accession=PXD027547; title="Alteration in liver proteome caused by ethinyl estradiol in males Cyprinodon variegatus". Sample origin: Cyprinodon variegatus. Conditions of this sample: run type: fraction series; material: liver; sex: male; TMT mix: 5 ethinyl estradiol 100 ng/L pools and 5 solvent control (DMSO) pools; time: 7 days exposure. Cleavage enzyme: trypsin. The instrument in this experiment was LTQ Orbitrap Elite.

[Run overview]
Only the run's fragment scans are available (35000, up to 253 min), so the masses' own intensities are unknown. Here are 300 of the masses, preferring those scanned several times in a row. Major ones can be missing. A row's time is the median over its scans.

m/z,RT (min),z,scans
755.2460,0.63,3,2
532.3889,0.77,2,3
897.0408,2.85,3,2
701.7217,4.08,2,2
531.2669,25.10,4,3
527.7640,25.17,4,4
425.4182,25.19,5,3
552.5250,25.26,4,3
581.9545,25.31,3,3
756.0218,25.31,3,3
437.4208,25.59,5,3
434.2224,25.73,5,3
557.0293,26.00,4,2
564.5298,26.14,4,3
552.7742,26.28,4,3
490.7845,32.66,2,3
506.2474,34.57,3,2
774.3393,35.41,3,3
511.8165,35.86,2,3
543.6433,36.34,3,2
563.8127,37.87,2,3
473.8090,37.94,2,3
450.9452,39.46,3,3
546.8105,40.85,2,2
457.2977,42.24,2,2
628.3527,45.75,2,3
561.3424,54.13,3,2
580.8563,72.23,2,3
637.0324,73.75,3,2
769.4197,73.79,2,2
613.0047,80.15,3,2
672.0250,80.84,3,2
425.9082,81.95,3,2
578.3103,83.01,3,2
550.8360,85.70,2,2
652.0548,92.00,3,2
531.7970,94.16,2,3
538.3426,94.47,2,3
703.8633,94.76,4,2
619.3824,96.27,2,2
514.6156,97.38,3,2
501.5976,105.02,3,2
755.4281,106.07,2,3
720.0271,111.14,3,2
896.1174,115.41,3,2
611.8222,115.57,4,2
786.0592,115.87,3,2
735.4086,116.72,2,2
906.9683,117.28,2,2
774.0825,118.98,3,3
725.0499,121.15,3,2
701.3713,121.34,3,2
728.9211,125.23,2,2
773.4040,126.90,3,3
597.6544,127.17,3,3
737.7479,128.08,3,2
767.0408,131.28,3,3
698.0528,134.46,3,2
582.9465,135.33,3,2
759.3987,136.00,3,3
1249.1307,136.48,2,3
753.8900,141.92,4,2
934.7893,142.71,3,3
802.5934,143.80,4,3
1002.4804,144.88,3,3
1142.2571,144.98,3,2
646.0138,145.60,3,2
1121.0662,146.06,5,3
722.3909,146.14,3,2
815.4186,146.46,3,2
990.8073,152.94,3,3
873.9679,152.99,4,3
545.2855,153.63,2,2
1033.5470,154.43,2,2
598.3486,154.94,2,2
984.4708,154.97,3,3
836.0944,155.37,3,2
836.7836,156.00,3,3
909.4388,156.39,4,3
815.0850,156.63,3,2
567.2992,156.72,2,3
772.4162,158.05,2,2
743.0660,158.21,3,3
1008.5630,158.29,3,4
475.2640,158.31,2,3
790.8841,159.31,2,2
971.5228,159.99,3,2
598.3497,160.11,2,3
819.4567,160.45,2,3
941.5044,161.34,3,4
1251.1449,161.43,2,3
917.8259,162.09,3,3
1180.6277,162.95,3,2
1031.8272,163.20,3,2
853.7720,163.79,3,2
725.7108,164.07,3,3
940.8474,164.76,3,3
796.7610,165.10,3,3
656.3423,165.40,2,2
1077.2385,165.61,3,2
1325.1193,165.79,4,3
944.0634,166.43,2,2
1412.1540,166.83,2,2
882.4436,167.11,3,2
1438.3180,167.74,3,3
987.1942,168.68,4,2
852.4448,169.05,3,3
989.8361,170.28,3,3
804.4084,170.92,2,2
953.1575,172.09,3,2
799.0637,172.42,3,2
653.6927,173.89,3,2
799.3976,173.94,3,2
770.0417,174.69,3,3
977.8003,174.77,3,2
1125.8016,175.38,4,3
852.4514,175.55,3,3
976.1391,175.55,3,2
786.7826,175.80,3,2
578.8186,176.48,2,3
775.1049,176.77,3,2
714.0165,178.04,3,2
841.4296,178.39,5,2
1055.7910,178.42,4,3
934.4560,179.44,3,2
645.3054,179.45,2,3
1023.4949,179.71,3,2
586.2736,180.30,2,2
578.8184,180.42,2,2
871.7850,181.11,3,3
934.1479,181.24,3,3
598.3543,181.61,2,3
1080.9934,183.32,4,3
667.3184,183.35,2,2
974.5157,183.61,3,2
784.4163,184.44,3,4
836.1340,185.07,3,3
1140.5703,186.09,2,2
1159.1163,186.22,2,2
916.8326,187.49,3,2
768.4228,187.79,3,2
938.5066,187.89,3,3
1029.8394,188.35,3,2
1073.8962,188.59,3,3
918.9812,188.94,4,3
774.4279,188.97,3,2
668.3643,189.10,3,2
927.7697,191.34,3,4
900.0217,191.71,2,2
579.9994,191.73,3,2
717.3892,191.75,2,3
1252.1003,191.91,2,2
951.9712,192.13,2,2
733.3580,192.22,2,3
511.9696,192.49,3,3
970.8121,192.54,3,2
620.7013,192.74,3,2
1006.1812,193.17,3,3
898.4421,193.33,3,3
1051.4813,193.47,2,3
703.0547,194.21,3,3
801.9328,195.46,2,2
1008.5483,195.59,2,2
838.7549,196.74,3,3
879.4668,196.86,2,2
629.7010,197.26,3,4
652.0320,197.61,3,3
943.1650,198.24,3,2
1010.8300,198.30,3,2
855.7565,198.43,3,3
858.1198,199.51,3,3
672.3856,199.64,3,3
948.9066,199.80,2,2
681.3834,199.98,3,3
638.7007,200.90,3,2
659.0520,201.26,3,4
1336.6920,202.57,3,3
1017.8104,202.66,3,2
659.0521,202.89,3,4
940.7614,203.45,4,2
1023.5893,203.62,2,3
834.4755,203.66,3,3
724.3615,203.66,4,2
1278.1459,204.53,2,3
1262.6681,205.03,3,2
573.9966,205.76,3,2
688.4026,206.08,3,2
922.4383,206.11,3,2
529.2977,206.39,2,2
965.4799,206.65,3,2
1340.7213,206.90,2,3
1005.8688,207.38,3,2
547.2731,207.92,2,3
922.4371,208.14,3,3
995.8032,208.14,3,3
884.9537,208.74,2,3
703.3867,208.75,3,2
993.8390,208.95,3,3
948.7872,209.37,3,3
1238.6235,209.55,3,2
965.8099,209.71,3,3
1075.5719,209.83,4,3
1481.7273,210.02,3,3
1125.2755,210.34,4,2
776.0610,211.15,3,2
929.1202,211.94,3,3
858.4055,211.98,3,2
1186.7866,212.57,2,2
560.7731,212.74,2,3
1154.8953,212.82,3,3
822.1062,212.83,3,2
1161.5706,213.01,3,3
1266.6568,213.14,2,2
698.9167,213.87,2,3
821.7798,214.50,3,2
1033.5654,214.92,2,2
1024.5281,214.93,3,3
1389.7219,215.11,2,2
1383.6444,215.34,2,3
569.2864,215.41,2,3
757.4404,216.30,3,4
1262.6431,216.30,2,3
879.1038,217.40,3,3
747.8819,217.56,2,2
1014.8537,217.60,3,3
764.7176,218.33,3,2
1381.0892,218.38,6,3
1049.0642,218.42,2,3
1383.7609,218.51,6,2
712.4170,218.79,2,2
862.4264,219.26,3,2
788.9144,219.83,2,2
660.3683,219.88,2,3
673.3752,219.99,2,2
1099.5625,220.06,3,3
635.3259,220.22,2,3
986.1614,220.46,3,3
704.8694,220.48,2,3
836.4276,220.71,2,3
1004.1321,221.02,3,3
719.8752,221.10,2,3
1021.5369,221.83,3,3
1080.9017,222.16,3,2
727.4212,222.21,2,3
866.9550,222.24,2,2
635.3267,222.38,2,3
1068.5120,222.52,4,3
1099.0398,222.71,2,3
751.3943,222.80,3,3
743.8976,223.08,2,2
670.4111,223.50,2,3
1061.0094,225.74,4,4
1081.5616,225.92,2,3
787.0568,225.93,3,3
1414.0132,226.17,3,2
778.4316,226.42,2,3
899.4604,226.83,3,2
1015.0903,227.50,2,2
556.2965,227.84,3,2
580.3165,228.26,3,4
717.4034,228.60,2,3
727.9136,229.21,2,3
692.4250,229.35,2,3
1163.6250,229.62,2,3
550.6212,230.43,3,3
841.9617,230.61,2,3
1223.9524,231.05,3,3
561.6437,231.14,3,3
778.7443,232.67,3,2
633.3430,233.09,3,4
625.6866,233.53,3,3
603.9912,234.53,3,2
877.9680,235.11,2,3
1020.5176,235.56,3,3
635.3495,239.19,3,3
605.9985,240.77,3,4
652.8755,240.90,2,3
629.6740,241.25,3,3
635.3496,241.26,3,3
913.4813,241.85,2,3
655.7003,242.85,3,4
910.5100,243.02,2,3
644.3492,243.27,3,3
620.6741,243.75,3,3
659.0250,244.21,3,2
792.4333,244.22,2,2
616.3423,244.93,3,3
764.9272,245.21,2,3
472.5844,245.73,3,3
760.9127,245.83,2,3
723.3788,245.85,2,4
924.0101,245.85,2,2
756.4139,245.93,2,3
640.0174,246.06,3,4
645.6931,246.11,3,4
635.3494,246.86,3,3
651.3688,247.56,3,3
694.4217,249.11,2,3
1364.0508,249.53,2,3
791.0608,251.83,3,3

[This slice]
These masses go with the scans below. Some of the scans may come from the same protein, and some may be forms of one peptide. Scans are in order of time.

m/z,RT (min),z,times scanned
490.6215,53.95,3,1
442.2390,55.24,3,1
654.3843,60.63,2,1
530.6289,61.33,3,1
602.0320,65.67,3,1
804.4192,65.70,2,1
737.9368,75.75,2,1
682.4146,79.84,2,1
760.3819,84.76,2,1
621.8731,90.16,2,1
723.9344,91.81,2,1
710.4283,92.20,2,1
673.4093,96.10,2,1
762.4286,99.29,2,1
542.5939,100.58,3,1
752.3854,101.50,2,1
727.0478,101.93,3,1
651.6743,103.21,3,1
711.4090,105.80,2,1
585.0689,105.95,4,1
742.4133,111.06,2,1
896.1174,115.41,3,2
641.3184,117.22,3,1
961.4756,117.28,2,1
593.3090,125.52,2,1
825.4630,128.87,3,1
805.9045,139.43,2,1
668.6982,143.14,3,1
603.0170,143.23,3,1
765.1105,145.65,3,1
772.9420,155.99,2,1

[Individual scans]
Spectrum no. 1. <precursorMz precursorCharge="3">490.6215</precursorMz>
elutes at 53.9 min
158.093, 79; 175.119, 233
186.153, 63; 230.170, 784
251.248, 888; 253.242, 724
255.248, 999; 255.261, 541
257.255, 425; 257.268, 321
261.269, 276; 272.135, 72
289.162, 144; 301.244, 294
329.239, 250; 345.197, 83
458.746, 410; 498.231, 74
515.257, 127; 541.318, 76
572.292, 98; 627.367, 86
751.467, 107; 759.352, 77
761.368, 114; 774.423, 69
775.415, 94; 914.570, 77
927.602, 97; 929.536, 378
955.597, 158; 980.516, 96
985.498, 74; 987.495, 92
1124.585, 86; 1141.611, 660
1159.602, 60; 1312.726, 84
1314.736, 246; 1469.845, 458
Matched peaks:
158.093,y1-NH3
175.119,y1
230.170,intact tag
272.135,y2-NH3
289.162,y2
301.244,a1
329.239,b1
498.231,y4-NH3
515.257,y4
541.318,b3
627.367,internal PDGK(tmt)
927.602,a5
929.536,y6
955.597,b5
1124.585,y8-NH3
1141.611,y8
1469.845,precursor
Peptide: (tmt)-VPDGK(tmt)PENR
Confidence in the match: 99%
Protein: inorganic diphosphatase (A0A3Q2E7E2)

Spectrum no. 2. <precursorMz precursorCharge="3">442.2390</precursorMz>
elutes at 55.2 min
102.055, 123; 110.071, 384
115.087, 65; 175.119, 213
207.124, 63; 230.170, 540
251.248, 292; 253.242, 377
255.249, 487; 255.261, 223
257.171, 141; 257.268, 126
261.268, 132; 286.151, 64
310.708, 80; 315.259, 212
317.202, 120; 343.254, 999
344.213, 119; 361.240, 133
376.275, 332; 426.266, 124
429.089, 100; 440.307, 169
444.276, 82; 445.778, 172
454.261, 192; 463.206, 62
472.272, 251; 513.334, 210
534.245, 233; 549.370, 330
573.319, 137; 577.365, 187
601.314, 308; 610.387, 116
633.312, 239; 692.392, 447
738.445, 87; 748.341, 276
Matched peaks:
110.071,imm H
175.119,y1
230.170,intact tag
286.151,y2-NH3
315.259,a1
343.254,b1
440.307,b2
463.206,y3
534.245,y4
549.370,a3
577.365,b3
633.312,y5
692.392,b4
748.341,y6
Peptide: (tmt)-IPHDVAC(cam)QR
Confidence in the match: 99%
Protein: Plectin b (A0A3Q2CZF4)

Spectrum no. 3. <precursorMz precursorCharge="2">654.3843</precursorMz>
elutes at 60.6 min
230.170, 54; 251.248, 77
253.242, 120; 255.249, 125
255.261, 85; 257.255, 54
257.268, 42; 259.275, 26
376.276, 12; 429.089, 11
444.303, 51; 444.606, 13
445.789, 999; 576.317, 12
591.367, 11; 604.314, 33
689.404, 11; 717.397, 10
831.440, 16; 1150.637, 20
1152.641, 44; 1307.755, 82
Matched peaks:
230.170,intact tag
376.276,y1
576.317,a4
591.367,y3
604.314,b4
689.404,a5
717.397,b5
831.440,b6
1307.755,precursor
Peptide: (tmt)-GTSELNTK(tmt)
Confidence in the match: 90%
Protein: Villin-like (A0A3Q2DU36)

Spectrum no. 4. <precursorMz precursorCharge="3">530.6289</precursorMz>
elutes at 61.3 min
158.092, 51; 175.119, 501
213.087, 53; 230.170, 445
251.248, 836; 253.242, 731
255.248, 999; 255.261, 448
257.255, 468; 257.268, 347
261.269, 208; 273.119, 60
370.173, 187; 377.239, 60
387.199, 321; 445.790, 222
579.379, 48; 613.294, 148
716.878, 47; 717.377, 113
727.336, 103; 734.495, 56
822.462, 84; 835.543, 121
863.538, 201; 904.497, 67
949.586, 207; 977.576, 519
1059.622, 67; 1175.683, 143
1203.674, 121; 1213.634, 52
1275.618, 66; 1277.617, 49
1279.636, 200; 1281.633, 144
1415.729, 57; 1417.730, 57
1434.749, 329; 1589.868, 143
Matched peaks:
158.092,y1-NH3
175.119,y1
230.170,intact tag
273.119,y2-NH3
370.173,y3-NH3
377.239,b1
387.199,y3
613.294,y5
727.336,y6
734.495,b2
835.543,a3
863.538,b3
949.586,a4
977.576,b4
1175.683,a6
1203.674,b6
1213.634,y8
1589.868,precursor
Peptide: (tmt)-FK(tmt)ENPEPDR
Confidence in the match: 99%
Protein: Flavin-containing monooxygenase (A0A3Q2FPE0)

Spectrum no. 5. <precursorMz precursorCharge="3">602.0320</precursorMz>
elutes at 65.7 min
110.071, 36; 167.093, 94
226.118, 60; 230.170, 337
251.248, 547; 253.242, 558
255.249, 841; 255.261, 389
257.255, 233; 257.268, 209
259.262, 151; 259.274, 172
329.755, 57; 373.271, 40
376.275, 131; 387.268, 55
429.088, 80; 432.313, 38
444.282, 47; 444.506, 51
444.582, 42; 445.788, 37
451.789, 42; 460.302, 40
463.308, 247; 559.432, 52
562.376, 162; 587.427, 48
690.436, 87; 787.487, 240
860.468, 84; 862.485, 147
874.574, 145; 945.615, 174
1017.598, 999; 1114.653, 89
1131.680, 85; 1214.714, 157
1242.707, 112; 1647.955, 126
Matched peaks:
230.170,intact tag
376.275,y1
387.268,b3++
451.789,b4++
463.308,y2
559.432,a1
562.376,y3
587.427,b1
690.436,y4
787.487,y5
1017.598,b5
1114.653,b6
1214.714,a7
1242.707,b7
Peptide: (tmt)-K(tmt)VSEDPQVSK(tmt)
Confidence in the match: 99%
Protein: Plectin b (A0A3Q2CZF4)

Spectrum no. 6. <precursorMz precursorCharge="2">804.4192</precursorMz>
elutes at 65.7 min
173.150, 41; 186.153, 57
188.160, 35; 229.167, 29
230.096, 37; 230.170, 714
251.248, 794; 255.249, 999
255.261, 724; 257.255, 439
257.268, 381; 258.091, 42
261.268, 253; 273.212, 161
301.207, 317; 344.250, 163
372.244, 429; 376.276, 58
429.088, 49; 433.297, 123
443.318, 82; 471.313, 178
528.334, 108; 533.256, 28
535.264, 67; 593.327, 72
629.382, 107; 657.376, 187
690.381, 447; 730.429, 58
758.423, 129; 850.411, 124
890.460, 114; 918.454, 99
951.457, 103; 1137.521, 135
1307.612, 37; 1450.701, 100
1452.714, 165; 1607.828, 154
Matched peaks:
230.170,intact tag
273.212,a1
301.207,b1
344.250,a2
372.244,b2
376.276,y1
433.297,y2
443.318,a3
471.313,b3
528.334,b4
593.327,y3
629.382,a5
657.376,b5
690.381,y4
730.429,a6
758.423,b6
850.411,y5
890.460,a7
918.454,b7
951.457,y6
1137.521,y8
1607.828,precursor
Peptide: (tmt)-AAVGETC(cam)PC(cam)GK(tmt)
Confidence in the match: 99%
Protein: inorganic diphosphatase (A0A3Q2E7E2)

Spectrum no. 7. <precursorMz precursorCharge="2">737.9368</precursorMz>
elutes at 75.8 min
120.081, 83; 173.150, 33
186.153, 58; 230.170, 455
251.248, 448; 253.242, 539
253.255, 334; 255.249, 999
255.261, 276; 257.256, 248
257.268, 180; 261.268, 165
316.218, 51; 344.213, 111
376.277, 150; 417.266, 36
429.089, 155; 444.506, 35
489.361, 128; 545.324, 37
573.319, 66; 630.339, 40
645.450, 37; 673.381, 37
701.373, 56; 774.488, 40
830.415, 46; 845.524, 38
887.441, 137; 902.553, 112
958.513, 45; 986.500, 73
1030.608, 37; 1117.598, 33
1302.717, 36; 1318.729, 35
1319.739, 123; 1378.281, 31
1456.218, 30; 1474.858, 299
Matched peaks:
230.170,intact tag
316.218,a1
344.213,b1
376.277,y1
417.266,a2
489.361,y2
545.324,a3
573.319,b3
630.339,b4
645.450,y4
673.381,a5
701.373,b5
774.488,y5
830.415,b6
845.524,y6
887.441,b7
902.553,y7
958.513,a8
986.500,b8
1030.608,y8
1474.858,precursor
Peptide: (tmt)-NTQGAEGVLK(tmt)
Confidence in the match: 99%
Protein: Plectin b (A0A3Q2CZF4)

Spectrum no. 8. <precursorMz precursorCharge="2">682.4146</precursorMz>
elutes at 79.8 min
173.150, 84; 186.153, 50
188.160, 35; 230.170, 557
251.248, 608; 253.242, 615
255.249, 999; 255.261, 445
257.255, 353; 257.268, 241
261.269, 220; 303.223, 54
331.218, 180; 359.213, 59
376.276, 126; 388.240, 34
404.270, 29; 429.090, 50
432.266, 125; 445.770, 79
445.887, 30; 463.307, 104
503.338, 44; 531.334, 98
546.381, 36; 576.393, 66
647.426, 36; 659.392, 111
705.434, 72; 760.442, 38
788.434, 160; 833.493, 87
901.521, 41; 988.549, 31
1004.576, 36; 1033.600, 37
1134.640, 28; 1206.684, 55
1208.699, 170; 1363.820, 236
Matched peaks:
230.170,intact tag
303.223,a1
331.218,b1
376.276,y1
404.270,a2
432.266,b2
463.307,y2
503.338,a3
531.334,b3
576.393,y3
659.392,b4
705.434,y4
760.442,a5
788.434,b5
833.493,y5
901.521,b6
988.549,b7
1033.600,y7
1363.820,precursor
Peptide: (tmt)-TTVQELSK(tmt)
Confidence in the match: 99%
Protein: Plectin b (A0A3Q2CZF4)

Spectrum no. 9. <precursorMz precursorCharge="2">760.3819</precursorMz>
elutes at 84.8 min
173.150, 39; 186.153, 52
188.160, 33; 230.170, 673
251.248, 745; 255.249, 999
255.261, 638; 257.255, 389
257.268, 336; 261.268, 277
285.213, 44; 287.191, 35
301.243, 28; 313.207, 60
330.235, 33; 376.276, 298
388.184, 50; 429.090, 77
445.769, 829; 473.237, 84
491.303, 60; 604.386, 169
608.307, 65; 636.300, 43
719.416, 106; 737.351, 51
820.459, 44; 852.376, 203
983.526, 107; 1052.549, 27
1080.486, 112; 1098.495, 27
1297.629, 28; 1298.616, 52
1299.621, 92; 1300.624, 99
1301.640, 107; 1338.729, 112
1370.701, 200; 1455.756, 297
Matched peaks:
230.170,intact tag
376.276,y1
473.237,b2-CH4SO
491.303,y2
604.386,y3
636.300,b3-CH4SO
719.416,y4
737.351,b4-CH4SO
820.459,y5
852.376,b5-CH4SO
983.526,y6
1080.486,b7-CH4SO
Peptide: (tmt)-M(ox)C(cam)YTDLDK(tmt)
Confidence in the match: 90%
Protein: glutathione transferase (A0A3Q2D4A8)

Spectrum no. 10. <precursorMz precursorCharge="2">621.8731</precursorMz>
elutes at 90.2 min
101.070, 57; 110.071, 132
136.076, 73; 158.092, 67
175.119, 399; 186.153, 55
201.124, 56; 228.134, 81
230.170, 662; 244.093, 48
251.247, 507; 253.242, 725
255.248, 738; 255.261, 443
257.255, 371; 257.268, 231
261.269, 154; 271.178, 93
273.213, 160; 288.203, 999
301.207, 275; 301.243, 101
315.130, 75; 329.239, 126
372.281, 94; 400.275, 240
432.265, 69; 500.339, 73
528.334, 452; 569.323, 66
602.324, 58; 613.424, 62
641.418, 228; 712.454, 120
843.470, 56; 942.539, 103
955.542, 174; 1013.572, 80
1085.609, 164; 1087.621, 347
Matched peaks:
101.070,imm Q
158.092,y1-NH3
175.119,y1
230.170,intact tag
271.178,y2-NH3
273.213,a1
288.203,y2
301.207,b1
315.130,internal AQD
372.281,a2
400.275,b2
500.339,a3
528.334,b3
602.324,y5
613.424,a4
641.418,b4
712.454,b5
843.470,y7
942.539,y8
955.542,b7
Peptide: (tmt)-AVQLAQDIR
Confidence in the match: 99%
Protein: Villin-like (A0A3Q2DU36)

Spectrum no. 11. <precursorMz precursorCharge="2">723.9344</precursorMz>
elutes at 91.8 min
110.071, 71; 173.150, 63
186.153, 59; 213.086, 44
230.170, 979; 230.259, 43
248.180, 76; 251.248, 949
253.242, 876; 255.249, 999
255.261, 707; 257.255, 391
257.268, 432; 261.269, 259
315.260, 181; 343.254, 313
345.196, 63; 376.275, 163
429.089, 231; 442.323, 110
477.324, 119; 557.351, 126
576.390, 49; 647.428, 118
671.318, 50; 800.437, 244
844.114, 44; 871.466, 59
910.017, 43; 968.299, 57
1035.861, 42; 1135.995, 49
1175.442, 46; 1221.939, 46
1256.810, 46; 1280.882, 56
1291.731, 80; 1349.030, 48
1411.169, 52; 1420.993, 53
Matched peaks:
230.170,intact tag
315.260,a1
343.254,b1
376.275,y1
442.323,b2
477.324,y2
557.351,b3
576.390,y3
647.428,y4
800.437,b5
871.466,b6
Peptide: (tmt)-LVDQDAVTK(tmt)
Confidence in the match: 95%
Protein: Zgc:194887 (A0A3Q2EEH6)

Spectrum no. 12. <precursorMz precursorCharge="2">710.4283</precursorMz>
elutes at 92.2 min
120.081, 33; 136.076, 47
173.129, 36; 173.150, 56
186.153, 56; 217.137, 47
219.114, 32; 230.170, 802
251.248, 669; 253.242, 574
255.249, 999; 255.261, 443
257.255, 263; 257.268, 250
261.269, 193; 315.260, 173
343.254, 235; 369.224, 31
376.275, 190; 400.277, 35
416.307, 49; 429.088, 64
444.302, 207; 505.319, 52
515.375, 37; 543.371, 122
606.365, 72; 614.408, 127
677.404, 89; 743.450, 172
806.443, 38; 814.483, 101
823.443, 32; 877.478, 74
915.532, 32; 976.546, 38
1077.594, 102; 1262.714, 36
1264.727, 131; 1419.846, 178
Matched peaks:
230.170,intact tag
315.260,a1
343.254,b1
376.275,y1
416.307,a2
444.302,b2
505.319,y2
515.375,a3
543.371,b3
606.365,y3
614.408,b4
677.404,y4
743.450,b5
806.443,y5
814.483,b6
877.478,y6
915.532,b7
976.546,y7
1077.594,y8
1419.846,precursor
Peptide: (tmt)-LTVAEATEK(tmt)
Confidence in the match: 99%
Protein: Plectin b (A0A3Q2CZF4)

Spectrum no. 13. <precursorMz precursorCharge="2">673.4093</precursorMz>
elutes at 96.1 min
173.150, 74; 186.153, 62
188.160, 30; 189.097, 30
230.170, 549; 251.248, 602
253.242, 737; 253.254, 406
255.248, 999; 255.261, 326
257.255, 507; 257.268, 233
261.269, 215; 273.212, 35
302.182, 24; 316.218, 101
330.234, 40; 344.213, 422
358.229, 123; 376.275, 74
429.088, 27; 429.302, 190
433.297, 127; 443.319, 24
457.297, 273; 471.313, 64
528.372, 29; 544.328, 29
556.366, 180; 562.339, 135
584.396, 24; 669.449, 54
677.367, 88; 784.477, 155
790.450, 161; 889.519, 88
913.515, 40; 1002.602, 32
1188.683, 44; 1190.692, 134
Matched peaks:
230.170,intact tag
316.218,a1
344.213,b1
376.275,y1
429.302,a2
433.297,y2
457.297,b2
528.372,a3
544.328,y3-H2O
556.366,b3
562.339,y3
669.449,b4
677.367,y4
784.477,b5
790.450,y5
889.519,y6
913.515,b6
1002.602,y7
Peptide: (tmt)-NIVLDEGK(tmt)
Confidence in the match: 99%
Protein: Cofilin 1 (A0A3Q2ED30)

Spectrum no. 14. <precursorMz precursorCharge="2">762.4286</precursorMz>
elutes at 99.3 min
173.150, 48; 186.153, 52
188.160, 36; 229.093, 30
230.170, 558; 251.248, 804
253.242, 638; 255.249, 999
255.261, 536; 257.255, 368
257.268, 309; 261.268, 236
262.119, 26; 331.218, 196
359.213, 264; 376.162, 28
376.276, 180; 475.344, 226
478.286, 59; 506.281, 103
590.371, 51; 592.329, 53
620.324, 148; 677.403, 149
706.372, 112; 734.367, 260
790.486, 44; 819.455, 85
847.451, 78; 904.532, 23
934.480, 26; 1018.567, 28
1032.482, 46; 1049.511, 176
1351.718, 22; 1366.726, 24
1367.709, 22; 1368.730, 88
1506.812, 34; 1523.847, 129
Matched peaks:
230.170,intact tag
331.218,a1
359.213,b1
376.162,internal FNN
376.276,y1
475.344,y2
478.286,a2
506.281,b2
590.371,y3
592.329,a3
620.324,b3
677.403,y4
706.372,a4
734.367,b4
790.486,y5
819.455,a5
847.451,b5
904.532,y6
934.480,b6
1018.567,y7
1032.482,b7-NH3
1049.511,b7
1523.847,precursor
Peptide: (tmt)-EFNNISDVK(tmt)
Confidence in the match: 99%
Protein: inorganic diphosphatase (A0A3Q2E7E2)

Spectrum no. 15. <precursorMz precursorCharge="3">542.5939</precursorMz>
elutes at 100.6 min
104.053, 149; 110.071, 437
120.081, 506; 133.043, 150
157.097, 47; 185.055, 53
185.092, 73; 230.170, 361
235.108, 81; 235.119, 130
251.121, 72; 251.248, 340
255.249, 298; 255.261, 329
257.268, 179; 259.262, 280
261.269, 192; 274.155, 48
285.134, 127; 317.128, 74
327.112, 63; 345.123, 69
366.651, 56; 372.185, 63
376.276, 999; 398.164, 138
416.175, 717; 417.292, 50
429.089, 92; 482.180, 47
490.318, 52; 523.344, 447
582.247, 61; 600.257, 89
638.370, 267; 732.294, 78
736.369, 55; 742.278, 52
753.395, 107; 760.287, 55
Matched peaks:
104.053,imm M
110.071,imm H
120.081,imm F
133.043,imm C(cam)
157.097,internal PS-CO
185.092,internal PS
230.170,intact tag
235.119,internal HP
251.121,a2
285.134,internal FH
327.112,internal PSC(cam)-H2O
345.123,internal PSC(cam)
376.276,y1
398.164,b3-H2O
416.175,b3
482.180,internal HPSC(cam)
523.344,y2
582.247,b5-H2O
600.257,b5
638.370,y3
732.294,a6
736.369,y4-NH3
742.278,b6-H2O
753.395,y4
760.287,b6
Peptide: MFHPSC(cam)LDDFK(tmt)
Confidence in the match: 99%
Protein: glutathione transferase (A0A3Q2D4A8)

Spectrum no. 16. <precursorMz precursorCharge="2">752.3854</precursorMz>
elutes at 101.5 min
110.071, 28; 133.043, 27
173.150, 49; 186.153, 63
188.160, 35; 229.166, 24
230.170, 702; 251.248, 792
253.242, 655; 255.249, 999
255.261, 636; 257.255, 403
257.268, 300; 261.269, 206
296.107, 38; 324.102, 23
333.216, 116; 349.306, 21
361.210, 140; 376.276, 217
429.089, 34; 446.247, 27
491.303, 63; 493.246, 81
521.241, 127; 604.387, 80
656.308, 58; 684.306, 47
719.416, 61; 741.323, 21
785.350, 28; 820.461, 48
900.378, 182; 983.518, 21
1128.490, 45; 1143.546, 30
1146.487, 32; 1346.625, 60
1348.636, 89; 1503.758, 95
Relative to scan 9, this peptide measures about 15.99 Da lighter. Recurring here: that scan's y1, y2, y3, y4, y5 and y6.
Matched peaks:
133.043,imm C(cam)
230.170,intact tag
333.216,a1
361.210,b1
376.276,y1
491.303,y2
493.246,a2
521.241,b2
604.387,y3
656.308,a3
684.306,b3
719.416,y4
785.350,b4
820.461,y5
900.378,b5
983.518,y6
1128.490,b7
1143.546,y7
1503.758,precursor
Peptide: (tmt)-MC(cam)YTDLDK(tmt)
Confidence in the match: 99%
Protein: glutathione transferase (A0A3Q2D4A8)

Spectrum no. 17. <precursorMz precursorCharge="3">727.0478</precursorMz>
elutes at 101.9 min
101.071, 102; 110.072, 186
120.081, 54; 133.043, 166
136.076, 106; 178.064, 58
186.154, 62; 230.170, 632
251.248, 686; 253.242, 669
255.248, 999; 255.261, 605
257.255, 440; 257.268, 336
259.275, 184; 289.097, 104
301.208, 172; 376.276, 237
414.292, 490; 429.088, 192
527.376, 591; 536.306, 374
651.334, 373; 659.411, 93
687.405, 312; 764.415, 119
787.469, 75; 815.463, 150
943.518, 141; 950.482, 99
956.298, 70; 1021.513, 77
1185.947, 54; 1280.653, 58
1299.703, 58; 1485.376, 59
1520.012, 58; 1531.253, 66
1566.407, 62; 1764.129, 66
Matched peaks:
101.071,imm Q
133.043,imm C(cam)
230.170,intact tag
301.208,b1
376.276,y1
414.292,b2
527.376,b3
536.306,y2
651.334,y3
659.411,a4
687.405,b4
764.415,y4
787.469,a5
815.463,b5
943.518,b6
950.482,y6
1021.513,y7
Peptide: (tmt)-ALIC(cam)QQTNAGELN(deam)C(cam)K(tmt)
Confidence in the match: 99%
Protein: inorganic diphosphatase (A0A3Q2E7E2)

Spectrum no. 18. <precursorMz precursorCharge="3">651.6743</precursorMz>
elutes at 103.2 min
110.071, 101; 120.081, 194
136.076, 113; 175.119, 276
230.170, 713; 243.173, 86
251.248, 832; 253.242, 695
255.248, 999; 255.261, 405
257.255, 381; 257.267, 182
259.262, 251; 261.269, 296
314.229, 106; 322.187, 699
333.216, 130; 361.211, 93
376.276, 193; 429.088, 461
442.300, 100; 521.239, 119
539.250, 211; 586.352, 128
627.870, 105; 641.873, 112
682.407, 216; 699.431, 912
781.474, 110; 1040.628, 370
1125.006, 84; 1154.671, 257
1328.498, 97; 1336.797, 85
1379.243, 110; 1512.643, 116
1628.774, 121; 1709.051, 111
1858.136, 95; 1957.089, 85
Matched peaks:
120.081,imm F
175.119,y1
230.170,intact tag
243.173,b2++
322.187,y2
641.873,b9++
682.407,b4-NH3
699.431,b4
781.474,b5-NH3
1040.628,b7
1154.671,b8
Peptide: (tmt)-VRVDVLENQSM(ox)DFR
Confidence in the match: 99%
Protein: glutathione transferase (A0A3Q2D4A8)

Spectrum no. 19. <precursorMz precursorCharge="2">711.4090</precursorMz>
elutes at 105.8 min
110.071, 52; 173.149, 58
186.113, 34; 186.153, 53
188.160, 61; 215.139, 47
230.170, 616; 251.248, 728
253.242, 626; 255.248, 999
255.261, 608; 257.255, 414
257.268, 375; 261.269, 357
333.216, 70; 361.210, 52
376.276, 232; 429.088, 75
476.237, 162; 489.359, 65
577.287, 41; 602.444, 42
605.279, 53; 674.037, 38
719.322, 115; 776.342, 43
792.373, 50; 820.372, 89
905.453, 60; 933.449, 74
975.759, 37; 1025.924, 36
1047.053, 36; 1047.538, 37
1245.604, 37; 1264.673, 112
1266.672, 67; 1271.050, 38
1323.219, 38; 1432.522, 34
Matched peaks:
230.170,intact tag
333.216,a1
361.210,b1
376.276,y1
476.237,b2
489.359,y2
577.287,a3
602.444,y3
605.279,b3
719.322,b4
792.373,a5
820.372,b5
905.453,a6
933.449,b6
Peptide: (tmt)-MDENTLLK(tmt)
Confidence in the match: 90%
Protein: TraB domain containing (A0A3Q2D4A3)

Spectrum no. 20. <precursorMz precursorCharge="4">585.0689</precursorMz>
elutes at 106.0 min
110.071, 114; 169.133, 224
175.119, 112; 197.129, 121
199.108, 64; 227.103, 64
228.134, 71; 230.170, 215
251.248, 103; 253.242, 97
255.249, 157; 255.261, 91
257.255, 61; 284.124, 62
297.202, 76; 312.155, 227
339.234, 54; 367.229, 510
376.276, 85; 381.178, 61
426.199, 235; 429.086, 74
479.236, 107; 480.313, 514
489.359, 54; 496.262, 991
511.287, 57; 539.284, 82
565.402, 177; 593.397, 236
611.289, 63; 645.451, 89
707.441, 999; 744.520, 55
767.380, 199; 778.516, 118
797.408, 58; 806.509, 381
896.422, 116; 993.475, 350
Matched peaks:
110.071,imm H
169.133,internal VP-CO
175.119,y1
197.129,internal VP
199.108,internal PE-CO
227.103,internal PE
228.134,internal IN
230.170,intact tag
284.124,internal PEG
297.202,b3++
312.155,internal PVD
339.234,a1
367.229,b1
426.199,internal PVDN
479.236,y4-NH3
480.313,b2
496.262,y4
539.284,internal PVDNL
565.402,a3
593.397,b3
611.289,y5
707.441,b4
767.380,y7
778.516,a5
806.509,b5
896.422,y8
993.475,y9
Peptide: (tmt)-HLINVPVDNLPEGVDPSHR
Confidence in the match: 99%
Protein: Villin-like (A0A3Q2DU36)

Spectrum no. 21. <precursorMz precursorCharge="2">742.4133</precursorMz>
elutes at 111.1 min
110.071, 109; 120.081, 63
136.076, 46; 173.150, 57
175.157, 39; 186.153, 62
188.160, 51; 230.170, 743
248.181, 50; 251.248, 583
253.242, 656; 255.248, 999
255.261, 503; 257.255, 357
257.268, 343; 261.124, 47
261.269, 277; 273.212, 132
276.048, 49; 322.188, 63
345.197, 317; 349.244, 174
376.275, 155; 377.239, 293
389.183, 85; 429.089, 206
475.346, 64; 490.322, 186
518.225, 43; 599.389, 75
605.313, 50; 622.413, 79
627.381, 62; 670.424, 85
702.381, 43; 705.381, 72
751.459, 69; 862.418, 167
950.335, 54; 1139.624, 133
Matched peaks:
120.081,imm F
136.076,imm Y
230.170,intact tag
345.197,b1
376.275,y1
475.346,y2
605.313,b3
622.413,y3
751.459,y4
862.418,b5
1139.624,y7
Peptide: (tmt)-DPYQEFVK(tmt)
Confidence in the match: 90%
Protein: Cofilin 1 (A0A3Q2ED30)

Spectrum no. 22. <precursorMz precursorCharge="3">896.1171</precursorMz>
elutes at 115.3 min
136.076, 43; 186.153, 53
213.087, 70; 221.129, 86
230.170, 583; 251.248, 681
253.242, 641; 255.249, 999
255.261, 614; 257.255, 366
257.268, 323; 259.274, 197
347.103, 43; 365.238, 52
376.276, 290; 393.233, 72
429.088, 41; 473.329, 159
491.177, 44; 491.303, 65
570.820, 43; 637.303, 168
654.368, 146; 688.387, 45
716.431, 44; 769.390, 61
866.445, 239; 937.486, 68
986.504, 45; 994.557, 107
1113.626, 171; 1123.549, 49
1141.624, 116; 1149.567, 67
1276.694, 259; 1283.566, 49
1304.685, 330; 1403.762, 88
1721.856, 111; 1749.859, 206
Matched peaks:
136.076,imm Y
230.170,intact tag
347.103,internal C(cam)GE
365.238,a1
376.276,y1
393.233,b1
491.177,internal PDYD
491.303,y2
637.303,b3
654.368,y3
769.390,y4
866.445,y5
937.486,y6
994.557,b4
1123.549,y8
1141.624,b5
1276.694,a6
1283.566,y9
1304.685,b6
1403.762,b7
1721.856,a10
1749.859,b10
Peptide: (tmt)-YEDK(tmt)FYVC(cam)GEAPDYDK(tmt)
Confidence in the match: 99%
Protein: glutathione transferase (A0A3Q2D4A8)

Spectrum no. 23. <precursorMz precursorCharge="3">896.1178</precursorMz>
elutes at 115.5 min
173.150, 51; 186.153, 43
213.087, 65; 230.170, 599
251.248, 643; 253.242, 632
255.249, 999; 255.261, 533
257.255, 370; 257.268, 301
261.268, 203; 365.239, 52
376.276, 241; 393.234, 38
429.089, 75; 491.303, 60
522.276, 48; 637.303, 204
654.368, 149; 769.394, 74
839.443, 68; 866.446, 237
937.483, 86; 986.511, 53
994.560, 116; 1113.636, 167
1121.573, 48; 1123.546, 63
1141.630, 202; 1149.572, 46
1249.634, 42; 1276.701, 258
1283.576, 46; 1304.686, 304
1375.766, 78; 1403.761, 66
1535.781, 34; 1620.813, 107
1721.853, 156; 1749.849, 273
The same precursor as scan 22 and at about the same time. Recurring here: scan 22's y1, y2, y3, y4, y5, y6, y8 and y9.
Matched peaks:
230.170,intact tag
365.239,a1
376.276,y1
393.234,b1
491.303,y2
522.276,b2
637.303,b3
654.368,y3
769.394,y4
866.446,y5
937.483,y6
994.560,b4
1113.636,a5
1123.546,y8
1141.630,b5
1276.701,a6
1283.576,y9
1304.686,b6
1375.766,a7
1403.761,b7
1620.813,b9
1721.853,a10
1749.849,b10
Peptide: (tmt)-YEDK(tmt)FYVC(cam)GEAPDYDK(tmt)
Confidence in the match: 99%
Protein: glutathione transferase (A0A3Q2D4A8)

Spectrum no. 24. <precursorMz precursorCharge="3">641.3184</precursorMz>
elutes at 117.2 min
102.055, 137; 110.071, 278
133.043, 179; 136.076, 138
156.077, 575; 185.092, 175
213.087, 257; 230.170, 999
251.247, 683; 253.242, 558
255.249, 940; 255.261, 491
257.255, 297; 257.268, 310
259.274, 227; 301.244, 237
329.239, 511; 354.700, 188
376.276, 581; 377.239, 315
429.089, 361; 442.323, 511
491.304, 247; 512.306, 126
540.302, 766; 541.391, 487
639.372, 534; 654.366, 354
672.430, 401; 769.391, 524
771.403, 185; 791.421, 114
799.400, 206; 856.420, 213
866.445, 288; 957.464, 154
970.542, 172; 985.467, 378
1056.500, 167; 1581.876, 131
Compared with scan 22, this peptide measures about 764.40 Da lighter. Shared peaks include scan 22's y1, y2, y3, y4 and y5. Shifted by that mass: that scan's b6 to 540.302 (b2 here), b7 to 639.372 (b3 here), b10 to 985.467 (b6 here).
Matched peaks:
102.055,imm E
133.043,imm C(cam)
136.076,imm Y
230.170,intact tag
376.276,y1
377.239,b1
491.304,y2
512.306,a2
540.302,b2
639.372,b3
654.366,y3
769.391,y4
771.403,a4
799.400,b4
856.420,b5
866.445,y5
957.464,a6
985.467,b6
1056.500,b7
Peptide: (tmt)-FYVC(cam)GEAPDYDK(tmt)
Confidence in the match: 99%
Protein: glutathione transferase (A0A3Q2D4A8)

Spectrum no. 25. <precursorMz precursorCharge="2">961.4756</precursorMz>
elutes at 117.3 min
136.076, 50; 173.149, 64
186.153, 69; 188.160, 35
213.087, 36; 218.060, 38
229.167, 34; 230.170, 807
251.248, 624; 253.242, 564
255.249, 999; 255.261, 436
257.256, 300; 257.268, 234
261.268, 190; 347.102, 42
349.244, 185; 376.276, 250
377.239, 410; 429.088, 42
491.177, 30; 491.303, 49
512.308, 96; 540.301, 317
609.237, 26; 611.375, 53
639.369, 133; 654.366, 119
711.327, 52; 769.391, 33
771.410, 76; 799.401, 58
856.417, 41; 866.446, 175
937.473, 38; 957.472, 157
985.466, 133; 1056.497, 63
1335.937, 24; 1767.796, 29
The same neutral mass as scan 24, at another charge and at about the same time. Recurring here: scan 24's b5, b6, b7, y1, y2, y3, y4 and y5.
Matched peaks:
136.076,imm Y
230.170,intact tag
347.102,internal C(cam)GE
349.244,a1
376.276,y1
377.239,b1
491.177,internal PDYD
491.303,y2
512.308,a2
540.301,b2
611.375,a3
639.369,b3
654.366,y3
769.391,y4
771.410,a4
799.401,b4
856.417,b5
866.446,y5
957.472,a6
985.466,b6
1056.497,b7
Peptide: (tmt)-FYVC(cam)GEAPDYDK(tmt)
Confidence in the match: 99%
Protein: glutathione transferase (A0A3Q2D4A8)

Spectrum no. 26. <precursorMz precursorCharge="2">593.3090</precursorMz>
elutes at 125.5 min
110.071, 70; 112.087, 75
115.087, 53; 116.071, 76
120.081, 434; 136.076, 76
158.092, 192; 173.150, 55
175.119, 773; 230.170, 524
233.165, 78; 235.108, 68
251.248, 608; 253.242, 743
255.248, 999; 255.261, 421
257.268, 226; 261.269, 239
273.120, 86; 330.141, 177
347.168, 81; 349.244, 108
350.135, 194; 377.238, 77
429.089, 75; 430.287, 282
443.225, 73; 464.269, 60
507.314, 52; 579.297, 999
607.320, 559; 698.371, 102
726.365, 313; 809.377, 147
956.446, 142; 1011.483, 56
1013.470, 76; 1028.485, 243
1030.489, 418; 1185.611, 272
Matched peaks:
112.087,imm R-NH3
120.081,imm F
158.092,y1-NH3
175.119,y1
230.170,intact tag
273.120,y2-NH3
330.141,y3-NH3
347.168,y3
349.244,a1
350.135,internal SDF
377.238,b1
443.225,y4-NH3
464.269,b2
579.297,b3
607.320,y5
698.371,a4
726.365,b4
809.377,y7
1185.611,precursor
Peptide: (tmt)-FSDFLGDR
Confidence in the match: 99%
Protein: glutathione transferase (A0A3Q2D4A8)

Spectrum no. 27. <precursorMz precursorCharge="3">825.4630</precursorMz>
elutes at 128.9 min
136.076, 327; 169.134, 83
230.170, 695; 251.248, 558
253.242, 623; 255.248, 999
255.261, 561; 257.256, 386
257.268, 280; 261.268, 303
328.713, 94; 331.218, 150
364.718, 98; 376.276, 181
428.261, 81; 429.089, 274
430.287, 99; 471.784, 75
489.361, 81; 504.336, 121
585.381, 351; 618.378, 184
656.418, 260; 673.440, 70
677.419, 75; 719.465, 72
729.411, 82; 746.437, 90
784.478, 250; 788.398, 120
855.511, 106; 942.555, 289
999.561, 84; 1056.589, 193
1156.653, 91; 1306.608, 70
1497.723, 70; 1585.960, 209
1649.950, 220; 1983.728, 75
Matched peaks:
136.076,imm Y
230.170,intact tag
376.276,y1
471.784,y6++
504.336,y2
585.381,b3
618.378,y3
656.418,b4
729.411,y4-NH3
746.437,y4
784.478,b5
855.511,b6
942.555,y6
999.561,b8
1056.589,b9
1156.653,y8
Peptide: (tmt)-LLEAQAGSGYVVDPVQNQK(tmt)
Confidence in the match: 99%
Protein: Plectin b (A0A3Q2CZF4)

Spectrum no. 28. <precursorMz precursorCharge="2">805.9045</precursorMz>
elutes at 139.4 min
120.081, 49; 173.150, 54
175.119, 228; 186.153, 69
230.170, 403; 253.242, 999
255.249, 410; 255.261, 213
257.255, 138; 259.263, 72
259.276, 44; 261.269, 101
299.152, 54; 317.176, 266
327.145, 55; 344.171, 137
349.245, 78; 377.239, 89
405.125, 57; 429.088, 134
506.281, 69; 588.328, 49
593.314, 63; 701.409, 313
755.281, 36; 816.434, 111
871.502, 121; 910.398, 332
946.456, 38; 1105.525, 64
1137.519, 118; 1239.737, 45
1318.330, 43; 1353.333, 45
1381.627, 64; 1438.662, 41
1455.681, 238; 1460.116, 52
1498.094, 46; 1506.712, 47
Matched peaks:
120.081,imm F
175.119,y1
230.170,intact tag
344.171,y2-NH3
349.245,a1
377.239,b1
405.125,internal SSDD
506.281,b2
588.328,y5
593.314,b3
701.409,y6
816.434,y7
910.398,b6
1105.525,y10
1137.519,b9
Peptide: (tmt)-FESSDDIGGLWR
Confidence in the match: 99%
Protein: Flavin-containing monooxygenase (A0A3Q2FPE0)

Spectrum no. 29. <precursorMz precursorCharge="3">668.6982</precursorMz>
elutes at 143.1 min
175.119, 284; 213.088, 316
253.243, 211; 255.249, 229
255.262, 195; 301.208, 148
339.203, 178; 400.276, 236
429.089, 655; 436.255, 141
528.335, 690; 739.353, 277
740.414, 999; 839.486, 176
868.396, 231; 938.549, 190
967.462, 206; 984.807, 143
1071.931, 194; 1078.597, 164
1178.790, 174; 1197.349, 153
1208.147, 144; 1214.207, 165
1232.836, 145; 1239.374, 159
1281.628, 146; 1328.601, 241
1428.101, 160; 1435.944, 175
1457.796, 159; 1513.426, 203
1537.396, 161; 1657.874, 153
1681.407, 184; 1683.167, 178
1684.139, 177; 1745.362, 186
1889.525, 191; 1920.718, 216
Matched peaks:
175.119,y1
301.208,b1
400.276,b2
528.335,b3
739.353,y5
740.414,b5
839.486,b6
868.396,y6
938.549,b7
967.462,y7
Peptide: (tmt)-AVQPDVVVVELC(cam)QYR
Confidence in the match: 99%
Protein: TraB domain containing (A0A3Q2D4A3)

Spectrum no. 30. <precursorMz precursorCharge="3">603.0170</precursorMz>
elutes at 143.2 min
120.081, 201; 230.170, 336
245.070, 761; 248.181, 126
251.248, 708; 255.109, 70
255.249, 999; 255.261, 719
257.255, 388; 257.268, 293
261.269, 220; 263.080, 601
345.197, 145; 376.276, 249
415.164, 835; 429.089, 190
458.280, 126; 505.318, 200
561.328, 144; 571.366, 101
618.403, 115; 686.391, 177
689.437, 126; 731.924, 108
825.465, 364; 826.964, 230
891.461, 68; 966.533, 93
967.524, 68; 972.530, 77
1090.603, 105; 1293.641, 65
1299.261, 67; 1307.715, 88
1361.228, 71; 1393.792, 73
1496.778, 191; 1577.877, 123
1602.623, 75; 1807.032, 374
Matched peaks:
120.081,imm F
230.170,intact tag
345.197,b1
376.276,y1
458.280,b2
505.318,y2
561.328,y7++
571.366,b3
618.403,y3
686.391,b4
689.437,y4
731.924,y10++
825.465,b5-NH3
972.530,b6-NH3
1807.032,precursor
Peptide: (tmt)-DLLDRFEALEK(tmt)
Confidence in the match: 99%
Protein: glutathione transferase (A0A3Q2D4A8)

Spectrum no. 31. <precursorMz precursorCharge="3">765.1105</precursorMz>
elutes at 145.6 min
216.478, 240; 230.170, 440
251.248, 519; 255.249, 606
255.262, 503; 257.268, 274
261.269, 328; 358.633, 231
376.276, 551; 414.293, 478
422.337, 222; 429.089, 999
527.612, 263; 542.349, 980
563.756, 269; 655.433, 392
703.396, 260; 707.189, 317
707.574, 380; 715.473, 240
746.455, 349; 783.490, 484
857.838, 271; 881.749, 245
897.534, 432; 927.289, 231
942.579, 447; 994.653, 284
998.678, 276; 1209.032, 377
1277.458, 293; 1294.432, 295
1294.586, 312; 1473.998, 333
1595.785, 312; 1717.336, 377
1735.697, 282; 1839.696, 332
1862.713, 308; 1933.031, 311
Matched peaks:
230.170,intact tag
376.276,y1
414.293,b2
542.349,b3
655.433,b4
746.455,y4
783.490,b5
897.534,b6
942.579,y6
Peptide: (tmt)-ALQIQNIPEDPVEQLK(tmt)
Confidence in the match: 99%
Protein: Threonine synthase like 1 (A0A3Q2CPL6)

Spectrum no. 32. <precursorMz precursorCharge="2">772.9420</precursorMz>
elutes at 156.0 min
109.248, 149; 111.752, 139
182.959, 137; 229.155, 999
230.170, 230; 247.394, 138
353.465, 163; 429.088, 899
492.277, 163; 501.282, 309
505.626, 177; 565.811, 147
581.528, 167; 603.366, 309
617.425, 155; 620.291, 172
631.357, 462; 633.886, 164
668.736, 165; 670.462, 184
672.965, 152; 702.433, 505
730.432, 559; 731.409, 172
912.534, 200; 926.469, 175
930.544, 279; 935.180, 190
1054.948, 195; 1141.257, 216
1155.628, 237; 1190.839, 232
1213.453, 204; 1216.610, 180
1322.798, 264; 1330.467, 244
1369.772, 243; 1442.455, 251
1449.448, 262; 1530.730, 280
Matched peaks:
229.155,y2
230.170,intact tag
603.366,a5
631.357,b5
702.433,a6
730.432,b6
912.534,b8-H2O
930.544,b8
Peptide: (tmt)-LGGSSVVTLEGSPI
Confidence in the match: 90%
Protein: Cofilin 1 (A0A3Q2ED30)

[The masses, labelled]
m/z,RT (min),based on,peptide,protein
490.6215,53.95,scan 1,(tmt)-VPDGK(tmt)PENR,inorganic diphosphatase (A0A3Q2E7E2)
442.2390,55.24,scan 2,(tmt)-IPHDVAC(cam)QR,Plectin b (A0A3Q2CZF4)
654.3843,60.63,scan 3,(tmt)-GTSELNTK(tmt),Villin-like (A0A3Q2DU36)
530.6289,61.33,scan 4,(tmt)-FK(tmt)ENPEPDR,Flavin-containing monooxygenase (A0A3Q2FPE0)
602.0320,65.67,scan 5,(tmt)-K(tmt)VSEDPQVSK(tmt),Plectin b (A0A3Q2CZF4)
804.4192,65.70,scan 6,(tmt)-AAVGETC(cam)PC(cam)GK(tmt),inorganic diphosphatase (A0A3Q2E7E2)
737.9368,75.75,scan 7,(tmt)-NTQGAEGVLK(tmt),Plectin b (A0A3Q2CZF4)
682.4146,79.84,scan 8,(tmt)-TTVQELSK(tmt),Plectin b (A0A3Q2CZF4)
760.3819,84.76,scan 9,(tmt)-M(ox)C(cam)YTDLDK(tmt),glutathione transferase (A0A3Q2D4A8)
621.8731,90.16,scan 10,(tmt)-AVQLAQDIR,Villin-like (A0A3Q2DU36)
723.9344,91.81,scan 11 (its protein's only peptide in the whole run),(tmt)-LVDQDAVTK(tmt),Zgc:194887 (A0A3Q2EEH6) (rests on one peptide)
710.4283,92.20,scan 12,(tmt)-LTVAEATEK(tmt),Plectin b (A0A3Q2CZF4)
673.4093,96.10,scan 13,(tmt)-NIVLDEGK(tmt),Cofilin 1 (A0A3Q2ED30)
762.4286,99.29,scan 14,(tmt)-EFNNISDVK(tmt),inorganic diphosphatase (A0A3Q2E7E2)
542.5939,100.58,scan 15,MFHPSC(cam)LDDFK(tmt),glutathione transferase (A0A3Q2D4A8)
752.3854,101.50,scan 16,(tmt)-MC(cam)YTDLDK(tmt),glutathione transferase (A0A3Q2D4A8)
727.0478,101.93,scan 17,(tmt)-ALIC(cam)QQTNAGELN(deam)C(cam)K(tmt),inorganic diphosphatase (A0A3Q2E7E2)
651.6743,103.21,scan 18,(tmt)-VRVDVLENQSM(ox)DFR,glutathione transferase (A0A3Q2D4A8)
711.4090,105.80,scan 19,(tmt)-MDENTLLK(tmt),TraB domain containing (A0A3Q2D4A3)
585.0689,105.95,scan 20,(tmt)-HLINVPVDNLPEGVDPSHR,Villin-like (A0A3Q2DU36)
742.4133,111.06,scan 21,(tmt)-DPYQEFVK(tmt),Cofilin 1 (A0A3Q2ED30)
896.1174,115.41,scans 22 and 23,(tmt)-YEDK(tmt)FYVC(cam)GEAPDYDK(tmt),glutathione transferase (A0A3Q2D4A8)
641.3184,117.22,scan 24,(tmt)-FYVC(cam)GEAPDYDK(tmt),glutathione transferase (A0A3Q2D4A8)
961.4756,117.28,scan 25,(tmt)-FYVC(cam)GEAPDYDK(tmt),glutathione transferase (A0A3Q2D4A8)
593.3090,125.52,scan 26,(tmt)-FSDFLGDR,glutathione transferase (A0A3Q2D4A8)
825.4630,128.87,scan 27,(tmt)-LLEAQAGSGYVVDPVQNQK(tmt),Plectin b (A0A3Q2CZF4)
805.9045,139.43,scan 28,(tmt)-FESSDDIGGLWR,Flavin-containing monooxygenase (A0A3Q2FPE0)
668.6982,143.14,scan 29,(tmt)-AVQPDVVVVELC(cam)QYR,TraB domain containing (A0A3Q2D4A3)
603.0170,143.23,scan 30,(tmt)-DLLDRFEALEK(tmt),glutathione transferase (A0A3Q2D4A8)
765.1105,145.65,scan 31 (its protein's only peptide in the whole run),(tmt)-ALQIQNIPEDPVEQLK(tmt),Threonine synthase like 1 (A0A3Q2CPL6) (rests on one peptide)
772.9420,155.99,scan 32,(tmt)-LGGSSVVTLEGSPI,Cofilin 1 (A0A3Q2ED30)

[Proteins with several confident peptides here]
- Scans 1, 6, 14 and 17: 4 peptides of inorganic diphosphatase (A0A3Q2E7E2). These scans cover residues 202-210, 229-237, 263-277 and 297-307 of its 324 residues.
- Scans 2, 5, 7, 8, 12 and 27: 6 peptides of Plectin b (A0A3Q2CZF4). These scans cover residues 2377-2386, 3952-3959, 4330-4348, 4425-4433, 4613-4622 and 5601-5609 of its 5802 residues.
- Scans 3, 10 and 20: 3 peptides of Villin-like (A0A3Q2DU36). These scans cover residues 190-198, 523-530 and 795-813 of its 851 residues.
- Scans 4 and 28: 2 peptides of Flavin-containing monooxygenase (A0A3Q2FPE0). These scans cover residues 31-51 of its 153 residues.
- Scans 9, 15, 16, 18, 22, 23, 24, 25, 26 and 30: 7 peptides of glutathione transferase (A0A3Q2D4A8). These scans cover residues 28-43, 95-108, 114-121, 137-144, 168-178 and 182-192 of its 219 residues.
- Scans 13, 21 and 32: 3 peptides of Cofilin 1 (A0A3Q2ED30). These scans cover residues 47-54, 67-74 and 154-167 of its 167 residues.
- Scans 19 and 29: 2 peptides of TraB domain containing (A0A3Q2D4A3). These scans cover residues 88-102 and 108-115 of its 361 residues.